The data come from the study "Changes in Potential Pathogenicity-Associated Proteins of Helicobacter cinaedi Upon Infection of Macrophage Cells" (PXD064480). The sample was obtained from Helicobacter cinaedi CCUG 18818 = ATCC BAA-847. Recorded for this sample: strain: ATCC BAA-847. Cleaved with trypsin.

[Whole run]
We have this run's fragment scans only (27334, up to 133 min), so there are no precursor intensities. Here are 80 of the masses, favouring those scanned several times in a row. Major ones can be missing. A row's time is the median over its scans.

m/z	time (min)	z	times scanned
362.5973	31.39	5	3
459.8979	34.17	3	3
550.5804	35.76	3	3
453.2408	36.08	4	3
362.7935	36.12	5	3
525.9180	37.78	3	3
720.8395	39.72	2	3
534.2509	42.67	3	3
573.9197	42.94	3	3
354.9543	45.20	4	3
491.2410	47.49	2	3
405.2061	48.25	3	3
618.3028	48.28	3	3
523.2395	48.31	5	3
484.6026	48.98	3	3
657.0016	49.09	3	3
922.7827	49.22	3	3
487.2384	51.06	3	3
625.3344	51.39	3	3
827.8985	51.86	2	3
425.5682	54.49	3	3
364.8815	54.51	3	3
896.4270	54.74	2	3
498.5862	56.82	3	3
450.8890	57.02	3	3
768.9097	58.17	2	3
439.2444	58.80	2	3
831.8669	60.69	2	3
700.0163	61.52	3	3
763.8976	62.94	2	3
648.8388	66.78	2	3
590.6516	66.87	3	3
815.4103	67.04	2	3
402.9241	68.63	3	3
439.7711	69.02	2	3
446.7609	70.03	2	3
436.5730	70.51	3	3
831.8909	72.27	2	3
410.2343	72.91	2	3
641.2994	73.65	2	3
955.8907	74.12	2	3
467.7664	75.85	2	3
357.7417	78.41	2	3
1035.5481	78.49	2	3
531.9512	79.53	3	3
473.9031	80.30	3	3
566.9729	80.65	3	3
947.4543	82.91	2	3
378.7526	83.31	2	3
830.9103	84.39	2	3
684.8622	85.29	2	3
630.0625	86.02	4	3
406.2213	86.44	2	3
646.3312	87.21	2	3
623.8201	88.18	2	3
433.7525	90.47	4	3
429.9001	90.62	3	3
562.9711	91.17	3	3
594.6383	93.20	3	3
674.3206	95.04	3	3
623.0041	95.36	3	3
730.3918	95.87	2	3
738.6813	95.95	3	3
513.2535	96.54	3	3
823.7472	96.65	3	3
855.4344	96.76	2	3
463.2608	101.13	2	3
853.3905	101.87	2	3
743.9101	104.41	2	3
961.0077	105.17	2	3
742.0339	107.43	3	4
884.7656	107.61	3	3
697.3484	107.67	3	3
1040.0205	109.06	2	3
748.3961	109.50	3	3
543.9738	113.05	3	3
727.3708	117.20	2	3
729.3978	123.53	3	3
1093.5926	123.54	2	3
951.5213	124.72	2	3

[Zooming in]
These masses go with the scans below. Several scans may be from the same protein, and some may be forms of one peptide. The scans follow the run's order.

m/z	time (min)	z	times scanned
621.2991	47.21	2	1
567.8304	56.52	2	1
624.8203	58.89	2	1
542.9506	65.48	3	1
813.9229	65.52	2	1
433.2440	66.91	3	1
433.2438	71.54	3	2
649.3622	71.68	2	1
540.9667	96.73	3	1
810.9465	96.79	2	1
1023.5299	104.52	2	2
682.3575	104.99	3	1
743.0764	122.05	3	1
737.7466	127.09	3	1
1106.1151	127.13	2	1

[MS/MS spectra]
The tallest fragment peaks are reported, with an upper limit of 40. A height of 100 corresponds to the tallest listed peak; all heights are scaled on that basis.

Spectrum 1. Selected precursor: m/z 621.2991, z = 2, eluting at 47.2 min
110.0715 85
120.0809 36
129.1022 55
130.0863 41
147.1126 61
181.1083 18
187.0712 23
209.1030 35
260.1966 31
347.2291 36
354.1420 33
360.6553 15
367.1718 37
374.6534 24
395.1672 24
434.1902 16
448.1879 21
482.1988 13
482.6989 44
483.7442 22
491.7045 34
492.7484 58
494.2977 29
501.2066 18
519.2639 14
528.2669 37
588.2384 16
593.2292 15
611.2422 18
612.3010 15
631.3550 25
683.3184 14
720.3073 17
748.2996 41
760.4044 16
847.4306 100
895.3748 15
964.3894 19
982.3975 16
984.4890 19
Matched peaks: 147.1126 = y1 +K, 260.1966 = y2 +L, 347.2291 = y3 +S, 494.2977 = y4 +F, 631.3550 = y5 +H, 760.4044 = y6 +E, 847.4306 = y7 +S, 984.4890 = y8 +H, 492.7484 = y8²⁺, 528.2669 = y9²⁺ +A, 187.0712 = b2 +AD, 395.1672 = b4 +AH, 482.1988 = b5 +S, 611.2422 = b6 +E, 748.2996 = b7 +H, 374.6534 = b7²⁺, 895.3748 = b8 +F, 448.1879 = b8²⁺, 982.3975 = b9 +S, 491.7045 = b9²⁺, 129.1022 = y1-H2O, 130.0863 = y1-NH3, 483.7442 = y8-H2O²⁺, 519.2639 = y9-H2O²⁺, 593.2292 = b6-H2O, 964.3894 = b9-H2O, 482.6989 = b9-H2O²⁺, 367.1718 = a4, 720.3073 = a7, 181.1083 = AH-CO internal, 209.1030 = AH internal, 354.1420 = HSE internal, 501.2066 = SEHF internal, 110.0715 = imm(H), 120.0809 = imm(F)
Candidates, best first: {"ADAHSEHFSLK": "99%"}
From: Large ribosomal subunit protein uL10 (rplJ, A0AAI8MNP3)

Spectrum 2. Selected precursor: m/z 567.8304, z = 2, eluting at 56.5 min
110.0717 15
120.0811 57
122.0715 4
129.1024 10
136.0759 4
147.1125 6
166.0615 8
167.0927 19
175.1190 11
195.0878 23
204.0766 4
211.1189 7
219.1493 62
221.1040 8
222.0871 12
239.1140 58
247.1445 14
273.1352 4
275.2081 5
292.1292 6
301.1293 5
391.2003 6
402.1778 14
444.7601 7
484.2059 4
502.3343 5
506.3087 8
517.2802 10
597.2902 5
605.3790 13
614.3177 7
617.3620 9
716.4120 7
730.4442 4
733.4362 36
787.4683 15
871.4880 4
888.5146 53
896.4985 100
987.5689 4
Matched peaks: 147.1125 = y1 +K, 275.2081 = y2 +K, 502.3343 = y4 +NL, 617.3620 = y5 +D, 730.4442 = y6 +L, 787.4683 = y7 +G, 888.5146 = y8 +T, 444.7601 = y8²⁺, 247.1445 = b2 +FV, 129.1024 = y1-H2O, 871.4880 = y8-NH3, 219.1493 = a2, 120.0811 = imm(F)
Candidates, best first: {"FVTGLDNLKK": "99%"}
From: Large ribosomal subunit protein uL10 (rplJ, A0AAI8MNP3)

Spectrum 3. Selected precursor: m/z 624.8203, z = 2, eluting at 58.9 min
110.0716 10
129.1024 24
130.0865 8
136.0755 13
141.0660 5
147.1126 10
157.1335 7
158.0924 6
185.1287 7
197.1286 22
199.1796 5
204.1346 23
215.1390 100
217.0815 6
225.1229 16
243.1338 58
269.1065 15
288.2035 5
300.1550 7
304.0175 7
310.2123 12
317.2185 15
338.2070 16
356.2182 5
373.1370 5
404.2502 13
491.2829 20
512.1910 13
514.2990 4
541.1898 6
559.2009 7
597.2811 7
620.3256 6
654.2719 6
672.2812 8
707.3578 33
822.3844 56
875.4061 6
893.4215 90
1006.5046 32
Matched peaks: 147.1126 = y1 +K, 204.1346 = y2 +G, 317.2185 = y3 +I, 404.2502 = y4 +S, 491.2829 = y5 +S, 620.3256 = y6 +E, 707.3578 = y7 +S, 822.3844 = y8 +D, 893.4215 = y9 +A, 1006.5046 = y10 +I, 243.1338 = b2 +EL, 356.2182 = b3 +I, 129.1024 = y1-H2O, 130.0865 = y1-NH3, 875.4061 = y9-H2O, 225.1229 = b2-H2O, 338.2070 = b3-H2O, 215.1390 = a2, 157.1335 = IA-CO internal, 185.1287 = IA internal, 217.0815 = SE internal, 300.1550 = IAD internal
Candidates, best first: {"ELIADSESSIGK": "99%"}
From: Type III restriction enzyme, res subunit (HCBAA847_2192, A0AAI8MKW2)

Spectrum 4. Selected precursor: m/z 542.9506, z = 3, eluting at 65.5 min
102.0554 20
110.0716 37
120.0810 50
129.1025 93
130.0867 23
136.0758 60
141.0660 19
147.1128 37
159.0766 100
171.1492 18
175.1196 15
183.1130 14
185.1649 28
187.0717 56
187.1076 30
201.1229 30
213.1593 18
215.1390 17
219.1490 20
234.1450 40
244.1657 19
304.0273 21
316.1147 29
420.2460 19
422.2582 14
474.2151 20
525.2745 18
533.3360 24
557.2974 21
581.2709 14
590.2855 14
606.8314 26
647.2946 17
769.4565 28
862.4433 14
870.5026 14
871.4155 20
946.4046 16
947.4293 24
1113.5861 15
Matched peaks: 147.1128 = y1 +K, 234.1450 = y2 +S, 420.2460 = y4 +SV, 533.3360 = y5 +I, 769.4565 = y7 +HV, 1113.5861 = y10 +DTQ, 557.2974 = y10²⁺, 606.8314 = y11²⁺ +V, 187.0717 = b2 +DA, 316.1147 = b3 +E, 129.1025 = y1-H2O, 130.0867 = y1-NH3, 159.0766 = a2, 183.1130 = IS-H2O internal, 185.1649 = VI-CO internal, 187.1076 = SV internal, 201.1229 = IS internal, 213.1593 = VI internal, 102.0554 = imm(E), 110.0716 = imm(H)
Candidates, best first: {"DAEVVDTQHVISVSK": "99%"}
From: Large ribosomal subunit protein uL10 (rplJ, A0AAI8MNP3)

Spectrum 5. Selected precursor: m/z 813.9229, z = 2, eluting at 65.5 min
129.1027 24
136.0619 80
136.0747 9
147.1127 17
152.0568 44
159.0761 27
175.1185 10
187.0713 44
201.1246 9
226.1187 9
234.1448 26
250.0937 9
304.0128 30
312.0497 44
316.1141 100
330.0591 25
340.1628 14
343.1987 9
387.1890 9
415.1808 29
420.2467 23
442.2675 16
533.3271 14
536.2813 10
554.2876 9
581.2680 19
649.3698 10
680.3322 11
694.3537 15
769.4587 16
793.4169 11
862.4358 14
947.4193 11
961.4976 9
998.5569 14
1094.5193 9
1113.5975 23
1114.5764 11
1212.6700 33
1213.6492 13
The same neutral mass as scan 4, at another charge and at about the same time. The peaks in common include that scan's b2, b3, y1, y2, y4, y5, y7 and y10.
Matched peaks: 147.1127 = y1 +K, 234.1448 = y2 +S, 420.2467 = y4 +SV, 533.3271 = y5 +I, 769.4587 = y7 +HV, 998.5569 = y9 +TQ, 1113.5975 = y10 +D, 1212.6700 = y11 +V, 187.0713 = b2 +DA, 316.1141 = b3 +E, 415.1808 = b4 +V, 1094.5193 = b10, 129.1027 = y1-H2O, 159.0761 = a2, 387.1890 = a4, 201.1246 = IS internal
Candidates, best first: {"DAEVVDTQHVISVSK": "99%"}
From: Large ribosomal subunit protein uL10 (rplJ, A0AAI8MNP3)

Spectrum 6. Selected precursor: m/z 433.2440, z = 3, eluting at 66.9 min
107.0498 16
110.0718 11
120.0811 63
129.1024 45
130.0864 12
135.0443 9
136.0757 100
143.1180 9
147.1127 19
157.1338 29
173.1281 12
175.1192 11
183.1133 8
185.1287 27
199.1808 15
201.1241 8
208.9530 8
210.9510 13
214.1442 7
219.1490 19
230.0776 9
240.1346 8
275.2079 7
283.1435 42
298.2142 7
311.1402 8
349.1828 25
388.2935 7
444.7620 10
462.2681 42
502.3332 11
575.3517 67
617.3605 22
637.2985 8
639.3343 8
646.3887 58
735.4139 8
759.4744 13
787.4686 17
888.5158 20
Compared with scan 2, this peptide measures about 163.06 Da heavier. Recurring here: that scan's y1, y2, y4, y5, y7, y8 and y8²⁺.
Matched peaks: 147.1127 = y1 +K, 275.2079 = y2 +K, 388.2935 = y3 +L, 502.3332 = y4 +N, 617.3605 = y5 +D, 787.4686 = y7 +GL, 888.5158 = y8 +T, 444.7620 = y8²⁺, 311.1402 = b2 +YF, 129.1024 = y1-H2O, 130.0864 = y1-NH3, 283.1435 = a2, 173.1281 = VT-CO internal, 183.1133 = VT-H2O internal, 201.1241 = VT internal, 230.0776 = DN internal, 120.0811 = imm(F), 136.0757 = imm(Y)
Candidates, best first: {"YFVTGLDNLKK": "99%"}
From: Large ribosomal subunit protein uL10 (rplJ, A0AAI8MNP3)

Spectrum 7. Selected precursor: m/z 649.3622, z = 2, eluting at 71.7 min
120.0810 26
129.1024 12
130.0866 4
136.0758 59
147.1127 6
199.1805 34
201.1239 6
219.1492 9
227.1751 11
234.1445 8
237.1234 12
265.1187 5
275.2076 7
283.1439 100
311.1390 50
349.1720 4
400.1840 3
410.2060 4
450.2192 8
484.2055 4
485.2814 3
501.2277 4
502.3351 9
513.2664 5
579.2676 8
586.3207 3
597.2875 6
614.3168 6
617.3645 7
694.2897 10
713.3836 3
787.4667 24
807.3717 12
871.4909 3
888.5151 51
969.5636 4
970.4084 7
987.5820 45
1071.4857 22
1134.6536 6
The same neutral mass as scan 6, in a different charge state, but 5 min later. Recurring here: that scan's b2, y1, y2, y4, y5, y7 and y8.
Matched peaks: 147.1127 = y1 +K, 275.2076 = y2 +K, 502.3351 = y4 +NL, 617.3645 = y5 +D, 787.4667 = y7 +GL, 888.5151 = y8 +T, 987.5820 = y9 +V, 1134.6536 = y10 +F, 311.1390 = b2 +YF, 410.2060 = b3 +V, 129.1024 = y1-H2O, 130.0866 = y1-NH3, 871.4909 = y8-NH3, 969.5636 = y9-H2O, 283.1439 = a2, 201.1239 = VT internal, 400.1840 = GLDN internal, 120.0810 = imm(F), 136.0758 = imm(Y)
Candidates, best first: {"YFVTGLDNLKK": "99%"}
From: Large ribosomal subunit protein uL10 (rplJ, A0AAI8MNP3)

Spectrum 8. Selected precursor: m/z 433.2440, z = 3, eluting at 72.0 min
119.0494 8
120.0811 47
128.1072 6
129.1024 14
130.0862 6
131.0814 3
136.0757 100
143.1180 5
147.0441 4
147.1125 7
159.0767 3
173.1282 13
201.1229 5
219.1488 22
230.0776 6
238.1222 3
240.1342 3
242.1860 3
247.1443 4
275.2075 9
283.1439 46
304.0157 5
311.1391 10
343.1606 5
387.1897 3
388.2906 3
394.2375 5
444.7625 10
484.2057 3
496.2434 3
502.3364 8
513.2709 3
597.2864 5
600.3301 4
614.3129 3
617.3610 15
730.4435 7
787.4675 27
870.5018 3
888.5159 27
The same precursor as scan 6, but 5 min later. Shared peaks include that scan's y1, y2, y3, y4, y5, y7, y8 and y8²⁺.
Matched peaks: 147.1125 = y1 +K, 275.2075 = y2 +K, 388.2906 = y3 +L, 502.3364 = y4 +N, 617.3610 = y5 +D, 730.4435 = y6 +L, 787.4675 = y7 +G, 394.2375 = y7²⁺, 888.5159 = y8 +T, 444.7625 = y8²⁺, 311.1391 = b2 +YF, 129.1024 = y1-H2O, 130.0862 = y1-NH3, 600.3301 = y5-NH3, 870.5018 = y8-H2O, 283.1439 = a2, 131.0814 = TG-CO internal, 159.0767 = TG internal, 173.1282 = VT-CO internal, 201.1229 = VT internal, 219.1488 = FV-CO internal, 230.0776 = DN internal, 242.1860 = LK internal, 247.1443 = FV internal, 343.1606 = LDN internal, 387.1897 = TGLD internal, 120.0811 = imm(F), 136.0757 = imm(Y)
Candidates, best first: {"YFVTGLDNLKK": "99%"}
From: Large ribosomal subunit protein uL10 (rplJ, A0AAI8MNP3)

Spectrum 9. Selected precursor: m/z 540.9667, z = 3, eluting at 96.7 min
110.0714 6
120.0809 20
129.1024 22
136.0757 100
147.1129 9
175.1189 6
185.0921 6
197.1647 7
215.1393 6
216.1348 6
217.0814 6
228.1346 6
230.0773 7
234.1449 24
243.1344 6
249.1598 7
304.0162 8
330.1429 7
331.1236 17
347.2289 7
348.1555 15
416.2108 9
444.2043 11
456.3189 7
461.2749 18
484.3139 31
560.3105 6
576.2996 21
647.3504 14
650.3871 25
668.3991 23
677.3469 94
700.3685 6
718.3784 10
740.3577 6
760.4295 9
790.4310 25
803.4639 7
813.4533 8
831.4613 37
Matched peaks: 147.1129 = y1 +K, 234.1449 = y2 +S, 347.2289 = y3 +L, 461.2749 = y4 +N, 576.2996 = y5 +D, 677.3469 = y6 +T, 790.4310 = y7 +I, 484.3139 = b4, 668.3991 = b6 +PS, 831.4613 = b7 +Y, 129.1024 = y1-H2O, 216.1348 = y2-H2O, 650.3871 = b6-H2O, 813.4533 = b7-H2O, 456.3189 = a4, 803.4639 = a7, 185.0921 = PS internal, 215.1393 = IT internal, 217.0814 = TD internal, 228.1346 = NL internal, 230.0773 = DN internal, 243.1344 = LE internal, 330.1429 = PSY-H2O internal, 331.1236 = TDN internal, 348.1555 = PSY internal, 136.0757 = imm(Y)
Candidates, best first: {"KLEIPSYITDNLSK": "99%"}
From: Type III restriction enzyme, res subunit (HCBAA847_2192, A0AAI8MKW2)

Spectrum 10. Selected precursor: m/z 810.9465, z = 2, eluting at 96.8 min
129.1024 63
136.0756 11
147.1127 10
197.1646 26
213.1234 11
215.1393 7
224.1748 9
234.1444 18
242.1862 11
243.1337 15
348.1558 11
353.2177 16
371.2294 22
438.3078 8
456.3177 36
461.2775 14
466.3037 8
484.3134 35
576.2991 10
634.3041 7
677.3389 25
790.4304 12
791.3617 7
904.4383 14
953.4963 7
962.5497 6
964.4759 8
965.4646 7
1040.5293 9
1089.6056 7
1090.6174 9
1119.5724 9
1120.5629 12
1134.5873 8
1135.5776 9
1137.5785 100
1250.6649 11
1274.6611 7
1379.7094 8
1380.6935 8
The same neutral mass as scan 9, at another charge and at about the same time. Recurring here: that scan's b4, y1, y2, y5 and y7.
Matched peaks: 147.1127 = y1 +K, 234.1444 = y2 +S, 576.2991 = y5 +DNL, 790.4304 = y7 +IT, 953.4963 = y8 +Y, 1040.5293 = y9 +S, 1137.5785 = y10 +P, 1250.6649 = y11 +I, 1379.7094 = y12 +E, 242.1862 = b2 +KL, 371.2294 = b3 +E, 484.3134 = b4 +I, 1274.6611 = b11, 129.1024 = y1-H2O, 1119.5724 = y10-H2O, 1120.5629 = y10-NH3, 224.1748 = b2-H2O, 353.2177 = b3-H2O, 466.3037 = b4-H2O, 456.3177 = a4, 215.1393 = IT internal, 243.1337 = LE internal, 348.1558 = PSY internal, 136.0756 = imm(Y)
Candidates, best first: {"KLEIPSYITDNLSK": "99%"}
From: Type III restriction enzyme, res subunit (HCBAA847_2192, A0AAI8MKW2)

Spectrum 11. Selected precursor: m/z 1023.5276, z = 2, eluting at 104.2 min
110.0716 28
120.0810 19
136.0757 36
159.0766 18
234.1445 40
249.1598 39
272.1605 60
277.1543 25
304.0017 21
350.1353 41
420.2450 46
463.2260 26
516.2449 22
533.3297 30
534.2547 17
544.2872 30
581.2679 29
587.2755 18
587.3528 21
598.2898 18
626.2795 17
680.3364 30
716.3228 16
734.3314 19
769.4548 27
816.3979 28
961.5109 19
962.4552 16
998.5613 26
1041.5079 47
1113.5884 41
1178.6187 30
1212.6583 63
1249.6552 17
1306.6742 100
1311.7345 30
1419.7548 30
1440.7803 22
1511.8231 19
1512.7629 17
Matched peaks: 234.1445 = y2 +SK, 420.2450 = y4 +SV, 533.3297 = y5 +I, 769.4548 = y7 +HV, 998.5613 = y9 +TQ, 1113.5884 = y10 +D, 1212.6583 = y11 +V, 1311.7345 = y12 +V, 1440.7803 = y13 +E, 159.0766 = b2 +TG, 272.1605 = b3 +L, 534.2547 = b5 +FD, 734.3314 = b7 +AE, 516.2449 = b5-H2O, 587.2755 = b6-H2O, 716.3228 = b7-H2O, 110.0716 = imm(H), 120.0810 = imm(F)
Candidates, best first: {"TGLFDAEVVDTQHVISVSK selected as M+1": "90%"}
From: Large ribosomal subunit protein uL10 (rplJ, A0AAI8MNP3)

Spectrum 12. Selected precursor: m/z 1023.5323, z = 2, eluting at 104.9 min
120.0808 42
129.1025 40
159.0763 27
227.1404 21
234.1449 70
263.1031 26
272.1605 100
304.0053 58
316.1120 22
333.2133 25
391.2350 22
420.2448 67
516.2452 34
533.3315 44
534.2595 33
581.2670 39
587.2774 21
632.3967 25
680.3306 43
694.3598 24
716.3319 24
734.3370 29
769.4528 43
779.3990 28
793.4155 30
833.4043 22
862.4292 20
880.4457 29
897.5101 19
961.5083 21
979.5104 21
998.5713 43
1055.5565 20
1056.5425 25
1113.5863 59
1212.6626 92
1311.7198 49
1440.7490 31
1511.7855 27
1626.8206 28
Matched peaks: 234.1449 = y2 +SK, 333.2133 = y3 +V, 420.2448 = y4 +S, 533.3315 = y5 +I, 632.3967 = y6 +V, 769.4528 = y7 +H, 897.5101 = y8 +Q, 998.5713 = y9 +T, 1113.5863 = y10 +D, 1212.6626 = y11 +V, 1311.7198 = y12 +V, 1440.7490 = y13 +E, 1511.7855 = y14 +A, 1626.8206 = y15 +D, 159.0763 = b2 +TG, 272.1605 = b3 +L, 534.2595 = b5 +FD, 734.3370 = b7 +AE, 833.4043 = b8 +V, 129.1025 = y1-H2O, 516.2452 = b5-H2O, 587.2774 = b6-H2O, 716.3319 = b7-H2O, 263.1031 = FD internal, 316.1120 = DAE internal, 120.0808 = imm(F)
Candidates, best first: {"TGLFDAEVVDTQHVISVSK selected as M+1": "99%"}
From: Large ribosomal subunit protein uL10 (rplJ, A0AAI8MNP3)

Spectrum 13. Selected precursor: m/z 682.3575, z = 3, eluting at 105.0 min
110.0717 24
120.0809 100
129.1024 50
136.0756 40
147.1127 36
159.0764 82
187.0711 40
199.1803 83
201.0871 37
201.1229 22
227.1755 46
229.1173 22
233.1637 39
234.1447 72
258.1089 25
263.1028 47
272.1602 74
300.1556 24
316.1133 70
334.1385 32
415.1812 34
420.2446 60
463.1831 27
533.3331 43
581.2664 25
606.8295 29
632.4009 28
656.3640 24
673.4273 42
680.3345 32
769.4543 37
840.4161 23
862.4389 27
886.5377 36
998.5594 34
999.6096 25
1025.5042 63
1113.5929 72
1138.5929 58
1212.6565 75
Relative to scan 5, this peptide measures about 418.22 Da heavier. The peaks in common include scan 5's y1, y2, y4, y5, y7, y9, y10 and y11.
Matched peaks: 147.1127 = y1 +K, 234.1447 = y2 +S, 420.2446 = y4 +SV, 533.3331 = y5 +I, 632.4009 = y6 +V, 769.4543 = y7 +H, 998.5594 = y9 +TQ, 1113.5929 = y10 +D, 1212.6565 = y11 +V, 606.8295 = y11²⁺, 656.3640 = y12²⁺ +V, 159.0764 = b2 +TG, 272.1602 = b3 +L, 129.1024 = y1-H2O, 187.0711 = DA internal, 201.0871 = AE internal, 201.1229 = IS internal, 229.1173 = EV internal, 263.1028 = FD internal, 300.1556 = AEV internal, 316.1133 = DAE internal, 334.1385 = FDA internal, 415.1812 = DAEV internal, 463.1831 = FDAE internal, 110.0717 = imm(H), 120.0809 = imm(F)
Candidates, best first: {"TGLFDAEVVDTQHVISVSK": "99%"}
From: Large ribosomal subunit protein uL10 (rplJ, A0AAI8MNP3)

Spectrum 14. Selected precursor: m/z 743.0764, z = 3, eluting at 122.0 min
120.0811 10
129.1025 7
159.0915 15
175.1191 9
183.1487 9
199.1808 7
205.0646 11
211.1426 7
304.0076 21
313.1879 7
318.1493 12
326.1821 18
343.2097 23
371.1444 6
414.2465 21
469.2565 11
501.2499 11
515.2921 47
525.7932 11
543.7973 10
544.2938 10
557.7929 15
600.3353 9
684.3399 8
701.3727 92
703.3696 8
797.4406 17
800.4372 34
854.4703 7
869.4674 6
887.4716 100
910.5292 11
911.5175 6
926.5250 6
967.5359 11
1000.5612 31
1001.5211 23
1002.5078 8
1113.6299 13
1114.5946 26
Matched peaks: 175.1191 = y1 +R, 343.2097 = y3 +PA, 414.2465 = y4 +A, 515.2921 = y5 +T, 701.3727 = y6 +W, 800.4372 = y7 +V, 887.4716 = y8 +S, 1000.5612 = y9 +L, 1113.6299 = y10 +L, 211.1426 = b2 +LP, 797.4406 = b7, 910.5292 = b8 +I, 967.5359 = b9 +G, 1114.5946 = b10 +M[Oxidation], 557.7929 = b10²⁺, 326.1821 = y3-NH3, 684.3399 = y6-NH3, 869.4674 = y8-H2O, 183.1487 = a2, 205.0646 = GM[Oxidation] internal, 313.1879 = PSK internal, 318.1493 = IGM[Oxidation] internal, 159.0915 = imm(W)
Candidates, best first: {"LPSKEELIGM[Oxidation]LLSVWTAPAR": "99%"}
From: Large ribosomal subunit protein uL10 (rplJ, A0AAI8MNP3)

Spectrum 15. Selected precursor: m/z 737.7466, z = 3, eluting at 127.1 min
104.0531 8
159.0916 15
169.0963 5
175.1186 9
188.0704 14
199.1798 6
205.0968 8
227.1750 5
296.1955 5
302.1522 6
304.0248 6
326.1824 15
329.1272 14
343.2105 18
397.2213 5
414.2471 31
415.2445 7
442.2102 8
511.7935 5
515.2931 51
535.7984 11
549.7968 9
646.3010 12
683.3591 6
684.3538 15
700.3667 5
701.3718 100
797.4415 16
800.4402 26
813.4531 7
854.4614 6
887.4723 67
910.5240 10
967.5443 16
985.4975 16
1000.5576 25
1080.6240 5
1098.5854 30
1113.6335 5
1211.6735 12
Against scan 14, the neutral mass is about 15.99 Da lighter. Recurring here: that scan's y3, y4, y5, y6, y7, y8, y9 and y10. Shifted by that mass, divided by the ion's charge: scan 14's b10 to 1098.5854, b10²⁺ to 549.7968.
Matched peaks: 175.1186 = y1 +R, 343.2105 = y3 +PA, 414.2471 = y4 +A, 515.2931 = y5 +T, 701.3718 = y6 +W, 800.4402 = y7 +V, 887.4723 = y8 +S, 1000.5576 = y9 +L, 1113.6335 = y10 +L, 684.3538 = b6, 797.4415 = b7 +L, 910.5240 = b8 +I, 967.5443 = b9 +G, 1098.5854 = b10 +M, 549.7968 = b10²⁺, 1211.6735 = b11 +L, 326.1824 = y3-NH3, 397.2213 = y4-NH3, 683.3591 = y6-H2O, 169.0963 = AP internal, 199.1798 = LI-CO internal, 227.1750 = LI internal, 302.1522 = IGM internal, 104.0531 = imm(M), 159.0916 = imm(W)
Candidates, best first: {"LPSKEELIGMLLSVWTAPAR": "99%"}
From: Large ribosomal subunit protein uL10 (rplJ, A0AAI8MNP3)

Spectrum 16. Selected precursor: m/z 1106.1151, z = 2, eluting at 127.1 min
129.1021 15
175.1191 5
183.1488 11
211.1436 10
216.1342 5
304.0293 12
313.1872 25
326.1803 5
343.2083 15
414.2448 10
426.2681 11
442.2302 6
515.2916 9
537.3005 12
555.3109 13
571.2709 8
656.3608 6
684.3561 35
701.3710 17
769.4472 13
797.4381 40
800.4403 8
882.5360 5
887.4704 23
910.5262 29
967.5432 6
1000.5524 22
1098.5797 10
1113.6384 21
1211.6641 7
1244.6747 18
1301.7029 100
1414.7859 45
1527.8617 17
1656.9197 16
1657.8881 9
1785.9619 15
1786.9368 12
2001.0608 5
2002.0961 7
The same neutral mass as scan 15, at another charge and at about the same time. Shared peaks include scan 15's y3, y4, y5, y6, y7, y8, y9 and y10.
Matched peaks: 175.1191 = y1 +R, 343.2083 = y3 +PA, 414.2448 = y4 +A, 515.2916 = y5 +T, 701.3710 = y6 +W, 800.4403 = y7 +V, 887.4704 = y8 +S, 1000.5524 = y9 +L, 1113.6384 = y10 +L, 1244.6747 = y11 +M, 1301.7029 = y12 +G, 1414.7859 = y13 +I, 1527.8617 = y14 +L, 1656.9197 = y15 +E, 1785.9619 = y16 +E, 2001.0608 = y18 +SK, 211.1436 = b2 +LP, 426.2681 = b4 +SK, 555.3109 = b5 +E, 684.3561 = b6 +E, 797.4381 = b7 +L, 910.5262 = b8 +I, 967.5432 = b9 +G, 1098.5797 = b10 +M, 1211.6641 = b11 +L, 326.1803 = y3-NH3, 537.3005 = b5-H2O, 183.1488 = a2, 656.3608 = a6, 769.4472 = a7, 216.1342 = SK internal, 313.1872 = PSK internal, 442.2302 = PSKE internal, 571.2709 = PSKEE internal
Candidates, best first: {"LPSKEELIGMLLSVWTAPAR": "99%"}
From: Large ribosomal subunit protein uL10 (rplJ, A0AAI8MNP3)

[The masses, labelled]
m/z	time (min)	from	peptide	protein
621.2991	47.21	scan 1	ADAHSEHFSLK	rplJ
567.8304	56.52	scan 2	FVTGLDNLKK	rplJ
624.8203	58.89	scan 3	ELIADSESSIGK	Type III restriction enzyme, res subunit (A0AAI8MKW2)
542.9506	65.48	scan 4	DAEVVDTQHVISVSK	rplJ
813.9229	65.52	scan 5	DAEVVDTQHVISVSK	rplJ
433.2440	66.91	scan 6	YFVTGLDNLKK	rplJ
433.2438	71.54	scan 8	YFVTGLDNLKK	rplJ
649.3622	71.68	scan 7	YFVTGLDNLKK	rplJ
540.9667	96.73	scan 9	KLEIPSYITDNLSK	Type III restriction enzyme, res subunit (A0AAI8MKW2)
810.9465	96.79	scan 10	KLEIPSYITDNLSK	Type III restriction enzyme, res subunit (A0AAI8MKW2)
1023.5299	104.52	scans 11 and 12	TGLFDAEVVDTQHVISVSK selected as M+1	rplJ
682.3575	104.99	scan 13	TGLFDAEVVDTQHVISVSK	rplJ
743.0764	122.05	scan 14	LPSKEELIGM[Oxidation]LLSVWTAPAR	rplJ
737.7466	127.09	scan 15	LPSKEELIGMLLSVWTAPAR	rplJ
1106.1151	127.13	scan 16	LPSKEELIGMLLSVWTAPAR	rplJ

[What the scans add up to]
- Scans 1, 2, 4, 5, 6, 7, 8, 11, 12, 13, 14, 15 and 16: 6 peptides of Large ribosomal subunit protein uL10 (rplJ, A0AAI8MNP3). These scans cover residues 95-155 of its 161 residues.
- Scans 3, 9 and 10: 2 peptides of Type III restriction enzyme, res subunit (HCBAA847_2192, A0AAI8MKW2). These scans cover residues 23-36 and 54-65 of its 877 residues.